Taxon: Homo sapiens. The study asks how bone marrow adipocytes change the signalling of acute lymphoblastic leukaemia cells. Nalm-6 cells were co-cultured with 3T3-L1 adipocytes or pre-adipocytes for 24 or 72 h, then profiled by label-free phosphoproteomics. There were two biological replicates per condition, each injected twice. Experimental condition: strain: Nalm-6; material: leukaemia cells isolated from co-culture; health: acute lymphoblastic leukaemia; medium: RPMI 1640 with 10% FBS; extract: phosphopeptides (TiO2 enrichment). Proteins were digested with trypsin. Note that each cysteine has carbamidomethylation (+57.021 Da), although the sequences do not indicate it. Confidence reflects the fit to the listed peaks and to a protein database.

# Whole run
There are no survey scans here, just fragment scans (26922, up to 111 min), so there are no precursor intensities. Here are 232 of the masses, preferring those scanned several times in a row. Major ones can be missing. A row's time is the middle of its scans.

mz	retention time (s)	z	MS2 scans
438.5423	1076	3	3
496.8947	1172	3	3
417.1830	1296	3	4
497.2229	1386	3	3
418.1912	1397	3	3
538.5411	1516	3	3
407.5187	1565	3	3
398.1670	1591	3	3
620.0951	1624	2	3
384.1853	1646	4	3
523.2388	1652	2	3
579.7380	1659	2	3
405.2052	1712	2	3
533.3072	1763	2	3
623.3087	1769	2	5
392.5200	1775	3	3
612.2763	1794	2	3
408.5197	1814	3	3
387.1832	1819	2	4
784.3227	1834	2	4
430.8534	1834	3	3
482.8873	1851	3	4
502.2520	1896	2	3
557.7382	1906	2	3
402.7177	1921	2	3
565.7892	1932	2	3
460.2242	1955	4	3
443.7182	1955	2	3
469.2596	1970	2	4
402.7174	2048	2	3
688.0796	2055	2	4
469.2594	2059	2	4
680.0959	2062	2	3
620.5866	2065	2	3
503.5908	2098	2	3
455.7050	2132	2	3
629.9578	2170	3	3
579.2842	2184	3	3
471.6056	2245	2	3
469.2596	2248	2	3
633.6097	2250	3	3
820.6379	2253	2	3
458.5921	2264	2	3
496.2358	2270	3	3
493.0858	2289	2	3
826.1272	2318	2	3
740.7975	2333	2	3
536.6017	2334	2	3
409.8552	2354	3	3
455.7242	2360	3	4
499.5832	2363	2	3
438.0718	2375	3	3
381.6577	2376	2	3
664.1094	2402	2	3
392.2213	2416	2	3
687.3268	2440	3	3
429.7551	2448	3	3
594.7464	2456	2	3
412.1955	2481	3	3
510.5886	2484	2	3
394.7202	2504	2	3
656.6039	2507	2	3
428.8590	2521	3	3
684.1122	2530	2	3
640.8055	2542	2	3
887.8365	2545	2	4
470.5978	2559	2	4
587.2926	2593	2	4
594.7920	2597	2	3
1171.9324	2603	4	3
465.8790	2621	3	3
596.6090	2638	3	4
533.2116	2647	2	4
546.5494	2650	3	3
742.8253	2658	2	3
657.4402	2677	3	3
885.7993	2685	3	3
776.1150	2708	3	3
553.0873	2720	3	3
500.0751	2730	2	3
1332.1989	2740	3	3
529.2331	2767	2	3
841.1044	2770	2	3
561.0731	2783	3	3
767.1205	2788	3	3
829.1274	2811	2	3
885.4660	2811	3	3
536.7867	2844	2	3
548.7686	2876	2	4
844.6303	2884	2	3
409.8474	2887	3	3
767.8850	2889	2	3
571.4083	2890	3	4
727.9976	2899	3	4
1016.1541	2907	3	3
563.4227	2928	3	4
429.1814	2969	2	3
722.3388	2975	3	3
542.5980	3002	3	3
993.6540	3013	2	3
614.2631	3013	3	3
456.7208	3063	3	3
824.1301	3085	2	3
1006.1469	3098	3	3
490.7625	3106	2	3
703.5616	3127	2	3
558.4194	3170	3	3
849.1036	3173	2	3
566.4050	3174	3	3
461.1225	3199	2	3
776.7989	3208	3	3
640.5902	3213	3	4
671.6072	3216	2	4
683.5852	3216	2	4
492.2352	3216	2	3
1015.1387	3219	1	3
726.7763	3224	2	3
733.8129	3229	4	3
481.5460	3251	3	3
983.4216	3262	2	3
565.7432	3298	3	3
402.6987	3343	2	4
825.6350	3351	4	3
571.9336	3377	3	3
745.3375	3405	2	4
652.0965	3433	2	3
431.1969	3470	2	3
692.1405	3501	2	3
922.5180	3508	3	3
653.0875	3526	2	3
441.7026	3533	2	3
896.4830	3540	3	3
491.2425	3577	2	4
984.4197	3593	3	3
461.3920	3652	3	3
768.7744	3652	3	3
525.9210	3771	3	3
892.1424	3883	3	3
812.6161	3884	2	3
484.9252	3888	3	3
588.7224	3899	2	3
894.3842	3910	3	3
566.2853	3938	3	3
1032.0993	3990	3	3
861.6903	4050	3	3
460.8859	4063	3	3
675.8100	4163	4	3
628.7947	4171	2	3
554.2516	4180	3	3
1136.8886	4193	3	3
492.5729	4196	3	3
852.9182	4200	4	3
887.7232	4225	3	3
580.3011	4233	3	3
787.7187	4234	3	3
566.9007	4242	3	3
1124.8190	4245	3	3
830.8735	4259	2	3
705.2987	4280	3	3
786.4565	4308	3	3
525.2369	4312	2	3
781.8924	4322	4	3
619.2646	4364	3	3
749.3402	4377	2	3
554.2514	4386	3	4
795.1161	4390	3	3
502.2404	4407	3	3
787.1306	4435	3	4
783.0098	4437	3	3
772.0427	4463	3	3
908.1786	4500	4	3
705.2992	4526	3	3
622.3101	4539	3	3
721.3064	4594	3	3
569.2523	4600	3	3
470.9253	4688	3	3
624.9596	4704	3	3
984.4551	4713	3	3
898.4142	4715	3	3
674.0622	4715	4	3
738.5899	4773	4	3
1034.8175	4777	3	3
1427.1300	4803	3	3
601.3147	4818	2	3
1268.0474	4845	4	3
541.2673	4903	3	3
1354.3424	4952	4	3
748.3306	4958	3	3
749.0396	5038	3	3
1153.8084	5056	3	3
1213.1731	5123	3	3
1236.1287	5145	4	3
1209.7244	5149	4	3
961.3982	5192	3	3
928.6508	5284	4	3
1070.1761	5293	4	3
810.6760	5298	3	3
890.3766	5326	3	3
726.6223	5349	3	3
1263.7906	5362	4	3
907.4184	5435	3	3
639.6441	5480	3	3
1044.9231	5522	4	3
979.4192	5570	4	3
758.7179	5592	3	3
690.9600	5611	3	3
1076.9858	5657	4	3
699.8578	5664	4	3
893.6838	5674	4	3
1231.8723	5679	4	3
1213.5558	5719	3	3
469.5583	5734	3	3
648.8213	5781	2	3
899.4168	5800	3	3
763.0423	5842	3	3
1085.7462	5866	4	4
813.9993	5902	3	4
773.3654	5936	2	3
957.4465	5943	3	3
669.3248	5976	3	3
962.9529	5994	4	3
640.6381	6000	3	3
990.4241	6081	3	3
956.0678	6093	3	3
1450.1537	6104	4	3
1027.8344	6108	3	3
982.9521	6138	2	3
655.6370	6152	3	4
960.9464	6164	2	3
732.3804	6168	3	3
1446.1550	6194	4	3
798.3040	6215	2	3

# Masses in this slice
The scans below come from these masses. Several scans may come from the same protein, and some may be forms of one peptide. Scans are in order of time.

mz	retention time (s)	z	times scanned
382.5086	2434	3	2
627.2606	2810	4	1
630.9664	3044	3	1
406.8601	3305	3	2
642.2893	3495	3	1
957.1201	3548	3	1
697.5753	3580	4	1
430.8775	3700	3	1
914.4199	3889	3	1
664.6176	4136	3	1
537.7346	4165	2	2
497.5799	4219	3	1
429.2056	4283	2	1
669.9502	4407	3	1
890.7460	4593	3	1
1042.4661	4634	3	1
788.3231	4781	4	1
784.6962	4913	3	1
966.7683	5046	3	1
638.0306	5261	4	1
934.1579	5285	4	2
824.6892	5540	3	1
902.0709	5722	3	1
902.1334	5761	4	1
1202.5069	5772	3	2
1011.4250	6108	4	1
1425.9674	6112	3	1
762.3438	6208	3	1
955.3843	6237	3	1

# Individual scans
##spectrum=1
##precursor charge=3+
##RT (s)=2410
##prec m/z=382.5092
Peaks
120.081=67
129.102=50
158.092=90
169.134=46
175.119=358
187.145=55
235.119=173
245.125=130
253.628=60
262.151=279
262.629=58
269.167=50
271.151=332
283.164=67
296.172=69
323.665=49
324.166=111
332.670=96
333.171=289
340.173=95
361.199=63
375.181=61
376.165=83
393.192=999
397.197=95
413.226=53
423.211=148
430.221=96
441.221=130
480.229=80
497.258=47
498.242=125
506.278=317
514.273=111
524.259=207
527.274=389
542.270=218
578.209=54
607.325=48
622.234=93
Fragment matches: 175.119 y_1+ | 262.151 y_2+ | 393.192 y_3+ | 506.278 y_4+ | 607.325 y_5+ | 271.151 b_2+ | 158.092 y_1-NH3+ | 245.125 y_2-NH3+ | 375.181 y_3-H2O+ | 376.165 y_3-NH3+ | 340.173 b_3-H3PO4+ | 441.221 b_4-H3PO4+ | 542.270 b_5-H3PO4+ | 622.234 b_5-H2O+
Candidates:
#1 RNS[Phospho]TTIMSR - 0.90
#2 RNST[Phospho]TIMSR - 0.10
Same sequence; the site is what is uncertain.

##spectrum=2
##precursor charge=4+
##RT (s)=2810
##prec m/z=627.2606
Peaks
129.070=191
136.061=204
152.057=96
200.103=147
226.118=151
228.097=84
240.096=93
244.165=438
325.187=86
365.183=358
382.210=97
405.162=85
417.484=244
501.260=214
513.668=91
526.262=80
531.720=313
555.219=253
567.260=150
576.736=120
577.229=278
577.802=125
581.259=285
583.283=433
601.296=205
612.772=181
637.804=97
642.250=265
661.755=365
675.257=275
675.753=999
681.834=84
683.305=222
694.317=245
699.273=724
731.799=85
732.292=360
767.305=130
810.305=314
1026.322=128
Fragment matches: 244.165 y_2+ | 555.219 y_5+ | 642.250 y_6+ | 699.273 y_7+ | 601.296 y_7-H3PO4+ | 810.305 y_8-NH3+ | 365.183 y_8-H3PO4++ | 405.162 y_8-H2O++ | 240.096 b_2-H2O+ | 1026.322 b_8-NH3+ | 513.668 b_8-NH3++ | 675.257 b_11-H2O++ | 675.753 b_11-NH3++ | 731.799 b_12-H2O++ | 732.292 b_12-NH3++ | 767.305 b_13-H2O++ | 200.103 int AQ | 226.118 int PQ | 325.187 int PQV
Candidates:
#1 QESCS[Phospho]PHHPQVLAQQGSGSS[Phospho]PK - 0.45
#2 QES[Phospho]CSPHHPQVLAQQGSGSS[Phospho]PK - 0.10
#3 QESCS[Phospho]PHHPQVLAQQGSGS[Phospho]SPK - 0.05
Same sequence; the site is what is uncertain.

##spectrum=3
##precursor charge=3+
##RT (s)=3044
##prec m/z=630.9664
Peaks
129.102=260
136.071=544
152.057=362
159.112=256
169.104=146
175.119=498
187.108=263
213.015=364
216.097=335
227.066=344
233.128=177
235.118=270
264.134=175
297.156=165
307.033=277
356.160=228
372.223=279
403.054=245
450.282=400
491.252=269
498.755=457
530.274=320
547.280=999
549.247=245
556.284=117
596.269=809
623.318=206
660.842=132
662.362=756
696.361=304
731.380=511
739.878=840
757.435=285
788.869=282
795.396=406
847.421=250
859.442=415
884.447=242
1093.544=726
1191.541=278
Fragment matches: 175.119 y_1+ | 450.282 y_3+ | 662.362 y_5+ | 1191.541 y_9+ | 596.269 y_9++ | 788.869 y_13++ | 187.108 b_2+ | 731.380 y_6-H3PO4+ | 859.442 y_7-H3PO4+ | 498.755 y_8-H3PO4++ | 1093.544 y_9-H3PO4+ | 547.280 y_9-H3PO4++ | 660.842 y_11-H3PO4++ | 696.361 y_12-H3PO4++ | 739.878 y_13-H3PO4++ | 847.421 y_15-H3PO4++ | 297.156 b_3-H2O+ | 159.112 a_2+ | 216.097 int SQ | 235.118 int PH
Candidates:
#1 VSQSALNPHQS[Phospho]PDFKR - 0.99

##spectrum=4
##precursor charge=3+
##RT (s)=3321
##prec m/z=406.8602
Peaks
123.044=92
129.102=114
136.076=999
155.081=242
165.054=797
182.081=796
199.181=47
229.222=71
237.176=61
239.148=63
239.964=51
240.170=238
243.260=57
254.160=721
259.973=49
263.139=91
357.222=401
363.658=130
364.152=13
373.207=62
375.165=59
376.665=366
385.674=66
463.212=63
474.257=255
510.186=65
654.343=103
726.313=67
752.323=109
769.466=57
Fragment matches: 182.081 y_1+ | 254.160 b_2+ | 385.674 b_6++ | 373.207 b_3-H2O+ | 474.257 b_4-H3PO4+ | 752.323 b_6-H2O+ | 376.665 b_6-H2O++ | 155.081 int PG | 136.076 immonium Y
Candidates:
#1 RPHT[Phospho]PTPGIY - 0.40
#2 RPHTPT[Phospho]PGIY - 0.10
Same sequence; the site is what is uncertain.

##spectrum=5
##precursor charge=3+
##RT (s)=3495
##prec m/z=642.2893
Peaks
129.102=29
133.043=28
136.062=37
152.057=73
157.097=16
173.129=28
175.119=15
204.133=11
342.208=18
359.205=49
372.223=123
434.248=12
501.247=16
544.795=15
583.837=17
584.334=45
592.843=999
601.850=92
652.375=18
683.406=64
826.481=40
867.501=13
Fragment matches: 204.133 y_2+ | 372.223 y_4+ | 683.406 y_7+ | 342.208 y_7++ | 434.248 y_9++ | 129.102 y_1-H2O+ | 133.043 immonium C(cam)
Candidates:
#1 VSSSS[Phospho]PQSGCPSPTIPAGK selected as M+1 - 0.30
#2 VSSSSPQS[Phospho]GCPSPTIPAGK selected as M+1 - 0.05
#3 VSSS[Phospho]SPQSGCPSPTIPAGK selected as M+1 - 0.05
#4 VSS[Phospho]SSPQSGCPSPTIPAGK selected as M+1 - 0.05
Same sequence; the site is what is uncertain.

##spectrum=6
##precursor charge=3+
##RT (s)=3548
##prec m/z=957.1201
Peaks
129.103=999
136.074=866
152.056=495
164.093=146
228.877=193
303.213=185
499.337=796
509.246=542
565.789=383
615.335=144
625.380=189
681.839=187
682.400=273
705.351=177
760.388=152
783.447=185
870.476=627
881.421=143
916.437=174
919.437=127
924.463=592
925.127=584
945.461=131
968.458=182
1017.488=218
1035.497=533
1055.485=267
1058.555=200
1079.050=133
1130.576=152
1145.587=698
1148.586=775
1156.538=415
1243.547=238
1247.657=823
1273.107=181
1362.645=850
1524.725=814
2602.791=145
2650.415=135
Fragment matches: 303.213 y_2+ | 499.337 y_4+ | 881.421 y_8+ | 968.458 y_9+ | 1055.485 y_10+ | 1156.538 y_11+ | 1243.547 y_12+ | 760.388 b_8+ | 1035.497 b_11+ | 1148.586 b_12+ | 1247.657 b_13+ | 681.839 b_14++ | 129.103 y_1-H2O+ | 625.380 y_6-H3PO4+ | 705.351 y_6-H2O+ | 682.400 y_7-H3PO4+ | 783.447 y_8-H3PO4+ | 870.476 y_9-H3PO4+ | 1058.555 y_11-H3PO4+ | 1145.587 y_12-H3PO4+ | 1524.725 y_15-H3PO4+ | 916.437 b_10-H2O+ | 1017.488 b_11-H2O+ | 509.246 b_11-H2O++ | 1130.576 b_12-H2O+ | 565.789 b_12-H2O++ | 924.463 precursor-H3PO4+++ | 136.074 immonium Y
Candidates:
#1 KVTGTEGSSSTLVDYTSTSSTGGS[Phospho]PVRK - 0.99

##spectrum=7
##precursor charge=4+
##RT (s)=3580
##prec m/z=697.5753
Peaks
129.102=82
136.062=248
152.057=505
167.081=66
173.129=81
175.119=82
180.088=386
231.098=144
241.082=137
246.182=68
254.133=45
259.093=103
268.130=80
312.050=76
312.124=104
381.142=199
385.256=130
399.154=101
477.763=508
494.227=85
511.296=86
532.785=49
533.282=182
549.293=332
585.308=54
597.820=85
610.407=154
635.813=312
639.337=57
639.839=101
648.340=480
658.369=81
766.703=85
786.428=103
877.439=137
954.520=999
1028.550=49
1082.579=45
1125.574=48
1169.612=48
Fragment matches: 175.119 y_1+ | 385.256 y_3+ | 610.407 y_5+ | 954.520 y_8+ | 477.763 y_8++ | 1082.579 y_9+ | 1169.612 y_10+ | 585.308 y_10++ | 877.439 y_16++ | 259.093 b_2+ | 532.785 y_9-H2O++ | 533.282 y_9-NH3++ | 241.082 b_2-H2O+ | 399.154 b_4-H2O+ | 231.098 a_2+
Candidates:
#1 EEASLLSHS[Phospho]PGTSNQSQPCSPKPIR - 0.45
#2 EEAS[Phospho]LLSHSPGTSNQSQPCSPKPIR - 0.20
#3 EEASLLS[Phospho]HSPGTSNQSQPCSPKPIR - 0.20
Same sequence; the site is what is uncertain.

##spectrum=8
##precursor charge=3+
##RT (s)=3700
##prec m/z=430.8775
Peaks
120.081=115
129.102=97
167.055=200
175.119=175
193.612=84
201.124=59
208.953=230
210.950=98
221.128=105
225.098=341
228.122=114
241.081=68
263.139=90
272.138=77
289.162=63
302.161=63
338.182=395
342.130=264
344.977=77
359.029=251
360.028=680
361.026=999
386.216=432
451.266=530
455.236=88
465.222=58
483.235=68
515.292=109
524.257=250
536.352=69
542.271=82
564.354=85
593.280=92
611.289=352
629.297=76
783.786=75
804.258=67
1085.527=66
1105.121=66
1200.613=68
Fragment matches: 175.119 y_1+ | 289.162 y_2+ | 386.216 y_3+ | 193.612 y_3++ | 225.098 b_2+ | 338.182 b_3+ | 451.266 b_4+ | 564.354 b_5+ | 272.138 y_2-NH3+ | 455.236 y_4-H3PO4+ | 228.122 y_4-H3PO4++ | 542.271 y_5-H3PO4+ | 629.297 y_6-H3PO4+ | 536.352 a_5+
Candidates:
#1 HSLLLSSS[Phospho]PNR - 0.75
#2 HSLLLS[Phospho]SSPNR - 0.15
#3 HSLLLSS[Phospho]SPNR - 0.10
Same sequence; the site is what is uncertain.

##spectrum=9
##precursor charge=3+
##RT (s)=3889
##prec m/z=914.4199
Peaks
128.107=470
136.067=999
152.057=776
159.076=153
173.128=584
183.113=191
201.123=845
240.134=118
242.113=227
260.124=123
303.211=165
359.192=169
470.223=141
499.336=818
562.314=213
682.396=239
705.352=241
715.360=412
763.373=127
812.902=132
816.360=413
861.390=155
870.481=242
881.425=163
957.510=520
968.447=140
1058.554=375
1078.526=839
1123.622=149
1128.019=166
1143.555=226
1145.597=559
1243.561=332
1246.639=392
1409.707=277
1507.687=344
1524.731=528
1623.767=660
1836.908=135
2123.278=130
Relative to scan 6, this peptide measures about 128.10 Da lighter. Shared peaks include scan 6's y_2+, y_4+, y_8+, y_9+ and y_12+.
Fragment matches: 303.211 y_2+ | 499.336 y_4+ | 881.425 y_8+ | 968.447 y_9+ | 1243.561 y_12+ | 1507.687 y_14+ | 861.390 y_16++ | 201.123 b_2+ | 359.192 b_4+ | 705.352 y_6-H2O+ | 682.396 y_7-H3PO4+ | 870.481 y_9-H3PO4+ | 957.510 y_10-H3PO4+ | 1058.554 y_11-H3PO4+ | 1145.597 y_12-H3PO4+ | 1246.639 y_13-H3PO4+ | 1409.707 y_14-H3PO4+ | 1524.731 y_15-H3PO4+ | 1078.526 y_22-H3PO4++ | 183.113 b_2-H2O+ | 240.134 b_3-H2O+ | 470.223 b_5-H2O+ | 173.128 a_2+ | 159.076 int TG | 242.113 int TGT-H2O | 260.124 int TGT
Candidates:
#1 VTGTEGSSSTLVDYTSTSSTGGS[Phospho]PVRK - 0.98

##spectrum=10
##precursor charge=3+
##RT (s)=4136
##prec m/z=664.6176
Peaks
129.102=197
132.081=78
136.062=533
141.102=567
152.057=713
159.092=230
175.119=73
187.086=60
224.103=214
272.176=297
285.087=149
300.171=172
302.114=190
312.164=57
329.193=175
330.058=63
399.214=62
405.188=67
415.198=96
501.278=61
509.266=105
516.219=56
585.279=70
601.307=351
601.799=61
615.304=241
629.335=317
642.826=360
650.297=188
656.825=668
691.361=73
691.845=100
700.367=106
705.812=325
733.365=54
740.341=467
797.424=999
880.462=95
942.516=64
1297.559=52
Fragment matches: 175.119 y_1+ | 329.193 y_3+ | 501.278 y_5+ | 629.335 y_7+ | 700.367 y_8+ | 797.424 y_9+ | 399.214 y_9++ | 650.297 y_13++ | 300.171 b_2+ | 415.198 b_3+ | 312.164 y_3-NH3+ | 880.462 y_10-H3PO4+ | 509.266 y_11-H3PO4++ | 601.307 y_13-H3PO4++ | 740.341 y_15-H3PO4++ | 272.176 a_2+ | 302.114 int WD | 159.092 immonium W
Candidates:
#1 IWDPT[Phospho]PSHT[Phospho]PAGAATPGR - 0.98

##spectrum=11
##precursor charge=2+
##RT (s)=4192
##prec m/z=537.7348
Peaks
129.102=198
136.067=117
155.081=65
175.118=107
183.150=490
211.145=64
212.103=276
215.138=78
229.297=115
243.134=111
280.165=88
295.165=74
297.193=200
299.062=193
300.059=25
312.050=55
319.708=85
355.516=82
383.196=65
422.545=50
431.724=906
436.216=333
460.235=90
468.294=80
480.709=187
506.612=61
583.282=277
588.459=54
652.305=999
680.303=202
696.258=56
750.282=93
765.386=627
Fragment matches: 175.118 y_1+ | 436.216 y_4+ | 583.282 y_5+ | 750.282 y_6+ | 480.709 y_8++ | 212.103 b_3+ | 652.305 y_6-H3PO4+ | 765.386 y_7-H3PO4+ | 383.196 y_7-H3PO4++ | 431.724 y_8-H3PO4++ | 460.235 y_9-H3PO4++ | 155.081 int GP | 183.150 int PI-CO | 211.145 int PI
Candidates:
#1 GGPIS[Phospho]FSSSR - 0.99

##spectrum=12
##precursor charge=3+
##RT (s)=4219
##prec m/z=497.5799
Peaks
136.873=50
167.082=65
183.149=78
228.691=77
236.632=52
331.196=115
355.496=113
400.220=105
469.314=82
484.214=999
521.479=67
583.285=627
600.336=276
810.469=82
Fragment matches: 331.196 y_3+ | 484.214 b_4+ | 583.285 b_5+ | 400.220 y_4-H3PO4+ | 600.336 y_6-H3PO4+ | 810.469 y_8-H3PO4+
Candidates:
#1 RPDDVPLSLS[Phospho]PSK - 0.70
#2 RPDDVPLS[Phospho]LSPSK - 0.15
Same sequence; the site is what is uncertain.

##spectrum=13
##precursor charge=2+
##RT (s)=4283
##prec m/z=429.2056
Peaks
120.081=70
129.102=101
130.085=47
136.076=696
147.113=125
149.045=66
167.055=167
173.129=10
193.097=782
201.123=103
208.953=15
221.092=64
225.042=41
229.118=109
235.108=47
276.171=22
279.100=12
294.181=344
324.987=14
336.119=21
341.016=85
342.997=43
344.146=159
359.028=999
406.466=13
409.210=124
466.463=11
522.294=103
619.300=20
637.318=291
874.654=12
Fragment matches: 147.113 y_1+ | 294.181 y_2+ | 409.210 y_3+ | 229.118 b_2+ | 129.102 y_1-H2O+ | 130.085 y_1-NH3+ | 276.171 y_2-H2O+ | 201.123 a_2+ | 336.119 int YGD | 120.081 immonium F | 136.076 immonium Y
Candidates:
#1 DLYGDFK - 0.40

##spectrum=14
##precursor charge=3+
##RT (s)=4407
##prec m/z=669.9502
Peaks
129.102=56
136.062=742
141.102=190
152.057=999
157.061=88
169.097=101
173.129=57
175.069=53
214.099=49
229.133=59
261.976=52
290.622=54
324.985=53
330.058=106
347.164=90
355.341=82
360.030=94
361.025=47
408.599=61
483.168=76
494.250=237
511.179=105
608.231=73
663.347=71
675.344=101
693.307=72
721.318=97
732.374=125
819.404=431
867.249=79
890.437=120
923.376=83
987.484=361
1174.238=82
Fragment matches: 675.344 y_6+ | 732.374 y_7+ | 819.404 y_8+ | 890.437 y_9+ | 987.484 y_10+ | 494.250 y_10++ | 129.102 y_1-H2O+ | 511.179 b_6-H2O+ | 923.376 b_10-H3PO4+ | 175.069 a_2+
Candidates:
#1 SDPDGGDS[Phospho]PLPASGGPLTCK - 0.75
#2 S[Phospho]DPDGGDSPLPASGGPLTCK - 0.15
Same sequence; the site is what is uncertain.

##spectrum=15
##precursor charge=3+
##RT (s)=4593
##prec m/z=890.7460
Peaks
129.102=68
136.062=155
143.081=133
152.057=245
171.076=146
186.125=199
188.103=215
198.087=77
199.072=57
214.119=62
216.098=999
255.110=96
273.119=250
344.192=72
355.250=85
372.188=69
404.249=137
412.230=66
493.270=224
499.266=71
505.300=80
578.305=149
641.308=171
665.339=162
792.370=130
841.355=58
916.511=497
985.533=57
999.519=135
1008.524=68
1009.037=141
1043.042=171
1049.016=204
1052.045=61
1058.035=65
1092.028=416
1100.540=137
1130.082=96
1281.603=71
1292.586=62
Fragment matches: 404.249 y_4+ | 505.300 y_5+ | 916.511 y_9+ | 1281.603 y_12+ | 641.308 y_12++ | 216.098 b_2+ | 273.119 b_3+ | 372.188 b_4+ | 129.102 y_1-H2O+ | 985.533 y_10-H3PO4+ | 493.270 y_10-H3PO4++ | 198.087 b_2-H2O+ | 199.072 b_2-NH3+ | 255.110 b_3-H2O+ | 188.103 a_2+ | 344.192 a_4+ | 412.230 int PASR
Candidates:
#1 NTGVSPASRPS[Phospho]PGTPTS[Phospho]PSNLTSGLK - 0.40
#2 NTGVS[Phospho]PASRPSPGTPTS[Phospho]PSNLTSGLK - 0.35
#3 NTGVSPASRPSPGT[Phospho]PTS[Phospho]PSNLTSGLK - 0.05
#4 NTGVSPAS[Phospho]RPSPGTPTS[Phospho]PSNLTSGLK - 0.05
Same sequence; the site is what is uncertain.

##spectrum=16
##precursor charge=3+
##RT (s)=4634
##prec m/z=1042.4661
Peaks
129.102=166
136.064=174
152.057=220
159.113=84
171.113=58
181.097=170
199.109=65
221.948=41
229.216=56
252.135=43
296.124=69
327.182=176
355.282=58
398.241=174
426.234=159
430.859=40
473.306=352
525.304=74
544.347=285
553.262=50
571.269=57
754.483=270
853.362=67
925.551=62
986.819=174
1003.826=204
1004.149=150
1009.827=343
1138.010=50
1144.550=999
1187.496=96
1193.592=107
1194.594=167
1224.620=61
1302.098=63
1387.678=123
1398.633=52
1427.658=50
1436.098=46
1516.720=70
Fragment matches: 473.306 y_4+ | 544.347 y_5+ | 754.483 y_7+ | 925.551 y_9+ | 199.109 b_2+ | 426.234 b_5+ | 525.304 b_6+ | 129.102 y_1-H2O+ | 1224.620 y_12-H3PO4+ | 1387.678 y_13-H3PO4+ | 1516.720 y_14-H3PO4+ | 181.097 b_2-H2O+ | 252.135 b_3-H2O+ | 171.113 a_2+ | 398.241 a_5+
Candidates:
#1 PTAGVVQEEEEDNLEYDS[Phospho]DGNPIAPTKK - 0.90

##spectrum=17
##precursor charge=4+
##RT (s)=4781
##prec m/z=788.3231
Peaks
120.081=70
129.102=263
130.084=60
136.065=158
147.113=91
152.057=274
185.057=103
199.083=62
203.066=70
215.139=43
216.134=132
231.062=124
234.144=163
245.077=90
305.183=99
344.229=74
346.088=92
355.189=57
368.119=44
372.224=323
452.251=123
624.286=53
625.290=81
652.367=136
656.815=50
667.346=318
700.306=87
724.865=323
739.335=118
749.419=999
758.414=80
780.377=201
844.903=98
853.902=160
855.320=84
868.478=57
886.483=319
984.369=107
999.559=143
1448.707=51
Fragment matches: 147.113 y_1+ | 234.144 y_2+ | 305.183 y_3+ | 452.251 y_4+ | 652.367 y_6+ | 749.419 y_7+ | 886.483 y_8+ | 999.559 y_9+ | 667.346 y_12++ | 1448.707 y_13+ | 724.865 y_13++ | 853.902 y_15++ | 216.134 b_2+ | 372.224 b_4+ | 855.320 b_8+ | 984.369 b_9+ | 129.102 y_1-H2O+ | 130.084 y_1-NH3+ | 868.478 y_8-H2O+ | 780.377 y_14-H2O++ | 844.903 y_15-H2O++ | 344.229 a_4+ | 203.066 int DD-CO | 231.062 int DD | 245.077 int ED | 346.088 int DDD | 120.081 immonium F
Candidates:
#1 KSGVSS[Phospho]DNEDDDDEEDGNYLHPSLFASK - 0.50
#2 KSGVS[Phospho]SDNEDDDDEEDGNYLHPSLFASK - 0.45
Same sequence; the site is what is uncertain.

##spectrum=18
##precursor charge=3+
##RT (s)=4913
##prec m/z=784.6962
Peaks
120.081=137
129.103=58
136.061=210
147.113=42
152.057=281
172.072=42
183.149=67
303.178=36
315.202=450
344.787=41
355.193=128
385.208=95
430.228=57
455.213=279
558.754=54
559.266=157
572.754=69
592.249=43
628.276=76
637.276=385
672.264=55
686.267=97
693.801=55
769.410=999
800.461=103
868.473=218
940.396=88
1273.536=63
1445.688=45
Fragment matches: 147.113 y_1+ | 315.202 y_3+ | 430.228 y_4+ | 559.266 y_5+ | 769.410 y_7+ | 385.208 y_7++ | 868.473 y_8+ | 686.267 b_12++ | 129.103 y_1-H2O+ | 940.396 b_9-H3PO4+ | 572.754 b_11-H3PO4++ | 1273.536 b_12-H3PO4+ | 637.276 b_12-H3PO4++ | 455.213 int PIED | 120.081 immonium F
Candidates:
#1 S[Phospho]RGPKSDDDGFEIVPIEDPAK - 0.45
#2 SRGPKS[Phospho]DDDGFEIVPIEDPAK - 0.40
Same sequence; the site is what is uncertain.

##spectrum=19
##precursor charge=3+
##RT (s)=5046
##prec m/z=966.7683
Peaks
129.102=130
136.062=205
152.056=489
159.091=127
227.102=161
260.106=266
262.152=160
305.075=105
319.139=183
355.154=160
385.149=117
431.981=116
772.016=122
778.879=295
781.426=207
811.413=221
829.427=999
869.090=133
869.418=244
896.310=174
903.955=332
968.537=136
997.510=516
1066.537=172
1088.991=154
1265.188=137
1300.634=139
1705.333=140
Fragment matches: 829.427 y_8+ | 997.510 y_10+ | 1088.991 y_21++ | 260.106 b_2+ | 129.102 y_1-H2O+ | 811.413 y_8-H2O+ | 1066.537 y_11-H3PO4+ | 1300.634 y_13-H3PO4+ | 227.102 int PE | 319.139 int NGF | 159.091 immonium W
Candidates:
#1 MQNGFGSPEPSLPGTPHS[Phospho]PAPPSGGTWK - 0.55

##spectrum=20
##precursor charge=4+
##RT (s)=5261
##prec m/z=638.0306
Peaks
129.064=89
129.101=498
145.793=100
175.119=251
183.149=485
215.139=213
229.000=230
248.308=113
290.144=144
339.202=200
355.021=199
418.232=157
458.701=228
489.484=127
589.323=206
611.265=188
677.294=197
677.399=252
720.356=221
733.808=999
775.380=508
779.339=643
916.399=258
Fragment matches: 175.119 y_1+ | 290.144 y_2+ | 779.339 y_6+ | 916.399 y_7+ | 458.701 y_7++ | 611.265 y_10++ | 733.808 y_13++ | 677.294 b_18+++ | 775.380 b_7-H3PO4+ | 215.139 int LT
Candidates:
#1 KLTAT[Phospho]PT[Phospho]PLGGMTGFHMQTEDR - 0.60
#2 KLT[Phospho]AT[Phospho]PTPLGGMTGFHMQTEDR - 0.15
#3 KLT[Phospho]ATPT[Phospho]PLGGMTGFHMQTEDR - 0.15
Same sequence; the site is what is uncertain.

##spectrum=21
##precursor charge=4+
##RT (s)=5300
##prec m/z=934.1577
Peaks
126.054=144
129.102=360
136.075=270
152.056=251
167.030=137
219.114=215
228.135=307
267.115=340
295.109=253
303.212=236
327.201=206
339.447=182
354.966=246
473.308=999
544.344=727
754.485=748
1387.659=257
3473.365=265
Fragment matches: 473.308 y_4+ | 544.344 y_5+ | 754.485 y_7+ | 295.109 b_2+ | 129.102 y_1-H2O+ | 1387.659 y_13-H3PO4+ | 267.115 a_2+ | 228.135 int VQ | 327.201 int VVQ | 136.075 immonium Y
Candidates:
#1 YMAENPTAGVVQEEEEDNLEYDS[Phospho]DGNPIAPTKK - 0.35
#2 YMAENPT[Phospho]AGVVQEEEEDNLEYDSDGNPIAPTKK - 0.15
#3 YMAENPTAGVVQEEEEDNLEY[Phospho]DSDGNPIAPTKK - 0.10
Same sequence; the site is what is uncertain.

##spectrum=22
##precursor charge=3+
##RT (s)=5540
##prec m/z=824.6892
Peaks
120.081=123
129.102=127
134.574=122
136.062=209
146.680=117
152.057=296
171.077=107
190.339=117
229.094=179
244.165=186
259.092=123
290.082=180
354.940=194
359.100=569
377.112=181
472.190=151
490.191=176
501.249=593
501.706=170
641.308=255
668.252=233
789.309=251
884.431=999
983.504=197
Fragment matches: 244.165 y_2+ | 501.249 y_4+ | 668.252 y_5+ | 290.082 b_2+ | 377.112 b_3+ | 490.191 b_4+ | 129.102 y_1-H2O+ | 641.308 y_6-H3PO4+ | 884.431 y_9-H3PO4+ | 983.504 y_10-H3PO4+ | 359.100 b_3-H2O+ | 472.190 b_4-H2O+ | 259.092 int EE
Candidates:
#1 CESIPACTTEELVSGVAS[Phospho]PCPK - 0.90

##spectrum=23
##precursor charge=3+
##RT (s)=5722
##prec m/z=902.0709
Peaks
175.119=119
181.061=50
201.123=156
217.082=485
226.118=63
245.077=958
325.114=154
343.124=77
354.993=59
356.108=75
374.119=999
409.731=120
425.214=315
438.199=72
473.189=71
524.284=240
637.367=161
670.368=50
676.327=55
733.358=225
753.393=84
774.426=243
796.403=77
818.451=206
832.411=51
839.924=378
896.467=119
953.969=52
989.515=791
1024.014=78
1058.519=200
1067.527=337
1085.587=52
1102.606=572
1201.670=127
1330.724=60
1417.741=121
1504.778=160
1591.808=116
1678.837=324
Fragment matches: 175.119 y_1+ | 425.214 y_3+ | 524.284 y_4+ | 637.367 y_5+ | 774.426 y_6+ | 989.515 y_8+ | 1102.606 y_9+ | 1201.670 y_10+ | 1330.724 y_11+ | 1417.741 y_12+ | 1504.778 y_13+ | 1591.808 y_14+ | 796.403 y_14++ | 1678.837 y_15+ | 839.924 y_15++ | 896.467 y_16++ | 953.969 y_17++ | 245.077 b_2+ | 374.119 b_3+ | 473.189 b_4+ | 1024.014 y_19-H3PO4++ | 1067.527 y_20-H3PO4++ | 356.108 b_3-H2O+ | 217.082 a_2+ | 201.123 int IS
Candidates:
#1 DEEVSS[Phospho]ADISSSSEVISQHLVSYR - 0.85
#2 DEEVS[Phospho]SADISSSSEVISQHLVSYR - 0.10
Same sequence; the site is what is uncertain.

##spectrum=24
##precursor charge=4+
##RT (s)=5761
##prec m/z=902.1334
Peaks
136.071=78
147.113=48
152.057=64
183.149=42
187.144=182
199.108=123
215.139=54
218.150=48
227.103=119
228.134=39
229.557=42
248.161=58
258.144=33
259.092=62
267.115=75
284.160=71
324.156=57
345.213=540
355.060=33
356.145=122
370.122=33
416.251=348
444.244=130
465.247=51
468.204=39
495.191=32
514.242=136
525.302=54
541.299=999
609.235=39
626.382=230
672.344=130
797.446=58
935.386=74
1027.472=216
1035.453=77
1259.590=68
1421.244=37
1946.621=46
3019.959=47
Fragment matches: 147.113 y_1+ | 248.161 y_2+ | 345.213 y_3+ | 416.251 y_4+ | 626.382 y_6+ | 797.446 y_8+ | 495.191 b_4+ | 609.235 b_5+ | 935.386 b_9+ | 1259.590 y_12-H3PO4+ | 267.115 a_2+ | 228.134 int AGV | 525.302 int PTAGVV
Candidates:
#1 YMAENPTAGVVQEEEEDNLEYDS[Phospho]DGNPIAPTK - 0.85
#2 YMAENPTAGVVQEEEEDNLEY[Phospho]DSDGNPIAPTK - 0.05
Same sequence; the site is what is uncertain.

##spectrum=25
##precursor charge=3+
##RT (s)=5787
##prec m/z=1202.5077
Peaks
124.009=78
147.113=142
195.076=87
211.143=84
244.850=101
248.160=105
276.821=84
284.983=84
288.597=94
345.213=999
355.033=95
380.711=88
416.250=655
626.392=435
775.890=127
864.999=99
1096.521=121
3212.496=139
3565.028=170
Same neutral mass as scan 24, at another charge and at about the same time. The peaks in common include scan 24's y_1+, y_2+, y_3+, y_4+ and y_6+.
Fragment matches: 147.113 y_1+ | 248.160 y_2+ | 345.213 y_3+ | 416.250 y_4+ | 626.392 y_6+ | 1096.521 y_11-H3PO4+ | 211.143 int PI
Candidates:
#1 YMAENPTAGVVQEEEEDNLEYDS[Phospho]DGNPIAPTK - 0.55

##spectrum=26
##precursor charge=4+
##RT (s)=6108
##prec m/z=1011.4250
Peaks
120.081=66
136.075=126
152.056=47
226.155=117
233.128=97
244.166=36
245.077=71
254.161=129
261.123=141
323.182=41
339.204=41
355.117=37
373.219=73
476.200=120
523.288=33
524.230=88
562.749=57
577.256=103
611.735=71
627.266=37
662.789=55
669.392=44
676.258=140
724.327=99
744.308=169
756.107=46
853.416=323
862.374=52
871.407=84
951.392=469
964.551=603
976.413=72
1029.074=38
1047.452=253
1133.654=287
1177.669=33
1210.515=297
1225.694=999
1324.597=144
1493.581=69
Fragment matches: 373.219 y_3+ | 951.392 y_8+ | 476.200 y_8++ | 1324.597 y_11+ | 862.374 b_7+ | 976.413 b_8+ | 1047.452 b_9+ | 524.230 b_9++ | 1210.515 b_10+ | 853.416 y_8-H3PO4+ | 120.081 immonium F | 136.075 immonium Y
Candidates:
#1 RANFDEENAYFEDEEEDSSNVDLPYIPAENS[Phospho]PTR - 0.60

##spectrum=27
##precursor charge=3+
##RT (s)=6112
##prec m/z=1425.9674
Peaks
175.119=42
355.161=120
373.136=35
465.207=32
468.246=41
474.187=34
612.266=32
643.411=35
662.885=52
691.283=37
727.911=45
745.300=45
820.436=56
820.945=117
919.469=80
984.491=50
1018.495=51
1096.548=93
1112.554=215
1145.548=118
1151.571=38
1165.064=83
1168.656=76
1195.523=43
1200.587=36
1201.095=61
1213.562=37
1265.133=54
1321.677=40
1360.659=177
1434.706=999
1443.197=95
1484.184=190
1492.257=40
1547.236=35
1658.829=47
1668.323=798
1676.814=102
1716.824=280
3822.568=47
Fragment matches: 175.119 y_1+ | 643.411 y_5+ | 1168.656 y_10+ | 662.885 y_11++ | 820.436 y_14++ | 745.300 b_7+ | 919.469 y_16-H3PO4++ | 355.161 b_4-H2O+ | 612.266 b_6-H2O+ | 1195.523 b_11-NH3+
Candidates:
#1 EAATQEDPEQLPELEAHGVS[Phospho]ES[Phospho]EGEERPVAEEEILLR - 0.90

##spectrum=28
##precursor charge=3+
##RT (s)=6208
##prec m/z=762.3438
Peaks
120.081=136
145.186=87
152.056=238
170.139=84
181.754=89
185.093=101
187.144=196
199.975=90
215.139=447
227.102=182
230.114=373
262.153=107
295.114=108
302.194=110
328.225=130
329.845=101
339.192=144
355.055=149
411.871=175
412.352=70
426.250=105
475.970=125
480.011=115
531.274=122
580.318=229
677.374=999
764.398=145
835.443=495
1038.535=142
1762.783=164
Fragment matches: 426.250 y_4+ | 262.153 y_5++ | 580.318 y_6+ | 677.374 y_7+ | 339.192 y_7++ | 764.398 y_8+ | 835.443 y_9+ | 531.274 y_11++ | 215.139 b_2+ | 328.225 b_3+ | 1762.783 y_17-H3PO4+ | 187.144 a_2+ | 185.093 int SP | 227.102 int PE
Candidates:
#1 TLLPWDSDES[Phospho]PEASPGPPGPR - 0.80
#2 TLLPWDS[Phospho]DESPEASPGPPGPR - 0.15
Same sequence; the site is what is uncertain.

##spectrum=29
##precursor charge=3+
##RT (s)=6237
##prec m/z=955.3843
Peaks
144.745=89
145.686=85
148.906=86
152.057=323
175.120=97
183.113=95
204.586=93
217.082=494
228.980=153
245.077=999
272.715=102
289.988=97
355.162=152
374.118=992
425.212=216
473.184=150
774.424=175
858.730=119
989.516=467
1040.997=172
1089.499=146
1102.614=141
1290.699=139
Fragment matches: 175.120 y_1+ | 425.212 y_3+ | 774.424 y_6+ | 989.516 y_8+ | 1102.614 y_9+ | 245.077 b_2+ | 374.118 b_3+ | 473.184 b_4+ | 217.082 a_2+
Candidates:
#1 DEEVSSADIS[Phospho]S[Phospho]SS[Phospho]EVISQHLVSYR - 0.05
#2 DEEVSSADIS[Phospho]SS[Phospho]S[Phospho]EVISQHLVSYR - 0.05
#3 DEEVSSADISS[Phospho]S[Phospho]S[Phospho]EVISQHLVSYR - 0.05
#4 DEEVSSADIS[Phospho]S[Phospho]S[Phospho]SEVISQHLVSYR - 0.05
Same sequence; the site is what is uncertain.

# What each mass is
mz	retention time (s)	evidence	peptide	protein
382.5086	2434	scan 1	RNS[Phospho]TTIMSR (site uncertain)	PABIR2
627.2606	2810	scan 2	QESCS[Phospho]PHHPQVLAQQGSGSS[Phospho]PK (only a guess)	ZNF687, if the peptide is right
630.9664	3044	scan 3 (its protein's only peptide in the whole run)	VSQSALNPHQS[Phospho]PDFKR	MAP3K20 (rests on one peptide)
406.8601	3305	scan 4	RPHT[Phospho]PTPGIY (only a guess)	TRA2B, if the peptide is right
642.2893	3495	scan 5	VSSSS[Phospho]PQSGCPSPTIPAGK selected as M+1 (only a guess)	ASXL2, if the peptide is right
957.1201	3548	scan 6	KVTGTEGSSSTLVDYTSTSSTGGS[Phospho]PVRK	RBBP6
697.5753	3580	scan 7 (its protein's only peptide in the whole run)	EEASLLSHS[Phospho]PGTSNQSQPCSPKPIR (site uncertain)	PCIF1 (rests on one peptide)
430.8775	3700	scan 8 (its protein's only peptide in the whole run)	HSLLLSSS[Phospho]PNR (site uncertain)	PABIR2 (or a close relative) (rests on one peptide)
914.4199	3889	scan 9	VTGTEGSSSTLVDYTSTSSTGGS[Phospho]PVRK	RBBP6
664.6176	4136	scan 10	IWDPT[Phospho]PSHT[Phospho]PAGAATPGR	SF3B1
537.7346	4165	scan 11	GGPIS[Phospho]FSSSR	MYH10
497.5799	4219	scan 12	RPDDVPLSLS[Phospho]PSK (site uncertain)	LRWD1
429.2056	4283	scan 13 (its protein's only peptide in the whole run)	DLYGDFK (only a guess)	GPM6A, if the peptide is right (rests on one peptide)
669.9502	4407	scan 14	SDPDGGDS[Phospho]PLPASGGPLTCK (site uncertain)	ZNF687
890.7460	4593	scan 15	NTGVSPASRPS[Phospho]PGTPTS[Phospho]PSNLTSGLK (site uncertain)	RPRD2
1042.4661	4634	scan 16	PTAGVVQEEEEDNLEYDS[Phospho]DGNPIAPTKK	DDX42
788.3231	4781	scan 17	KSGVSS[Phospho]DNEDDDDEEDGNYLHPSLFASK (site uncertain)	SFSWAP
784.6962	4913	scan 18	S[Phospho]RGPKSDDDGFEIVPIEDPAK (site uncertain)	FTSJ3
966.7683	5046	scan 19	MQNGFGSPEPSLPGTPHS[Phospho]PAPPSGGTWK (uncertain)	ZNF687, if the peptide is right
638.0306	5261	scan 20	KLTAT[Phospho]PT[Phospho]PLGGMTGFHMQTEDR (site uncertain)	SF3B1
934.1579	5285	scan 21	YMAENPTAGVVQEEEEDNLEYDS[Phospho]DGNPIAPTKK (only a guess)	DDX42, if the peptide is right
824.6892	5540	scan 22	CESIPACTTEELVSGVAS[Phospho]PCPK	CASP8AP2
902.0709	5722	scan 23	DEEVSS[Phospho]ADISSSSEVISQHLVSYR (site uncertain)	TPR
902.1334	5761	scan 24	YMAENPTAGVVQEEEEDNLEYDS[Phospho]DGNPIAPTK (site uncertain)	DDX42
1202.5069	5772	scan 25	YMAENPTAGVVQEEEEDNLEYDS[Phospho]DGNPIAPTK (uncertain)	DDX42, if the peptide is right
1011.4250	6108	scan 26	RANFDEENAYFEDEEEDSSNVDLPYIPAENS[Phospho]PTR (uncertain)	DDX42, if the peptide is right
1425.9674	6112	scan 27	EAATQEDPEQLPELEAHGVS[Phospho]ES[Phospho]EGEERPVAEEEILLR	UTP14A
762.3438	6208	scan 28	TLLPWDSDES[Phospho]PEASPGPPGPR (site uncertain)	KMT2B
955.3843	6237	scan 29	DEEVSSADIS[Phospho]S[Phospho]SS[Phospho]EVISQHLVSYR (only a guess)	TPR, if the peptide is right

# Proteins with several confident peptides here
- Scans 6 and 9: 2 peptides of E3 ubiquitin-protein ligase RBBP6 (RBBP6, Q7Z6E9). These scans cover residues 1254-1281 of its 1792 residues.
- Scans 10 and 20: 2 peptides of Splicing factor 3B subunit 1 (SF3B1, O75533). These scans cover residues 253-270 and 430-451 of its 1304 residues.
- Scans 16 and 24: 2 peptides of ATP-dependent RNA helicase DDX42 (DDX42, Q86XP3). These scans cover residues 163-195 of its 938 residues. Scans 21, 25 and 26 may belong here too.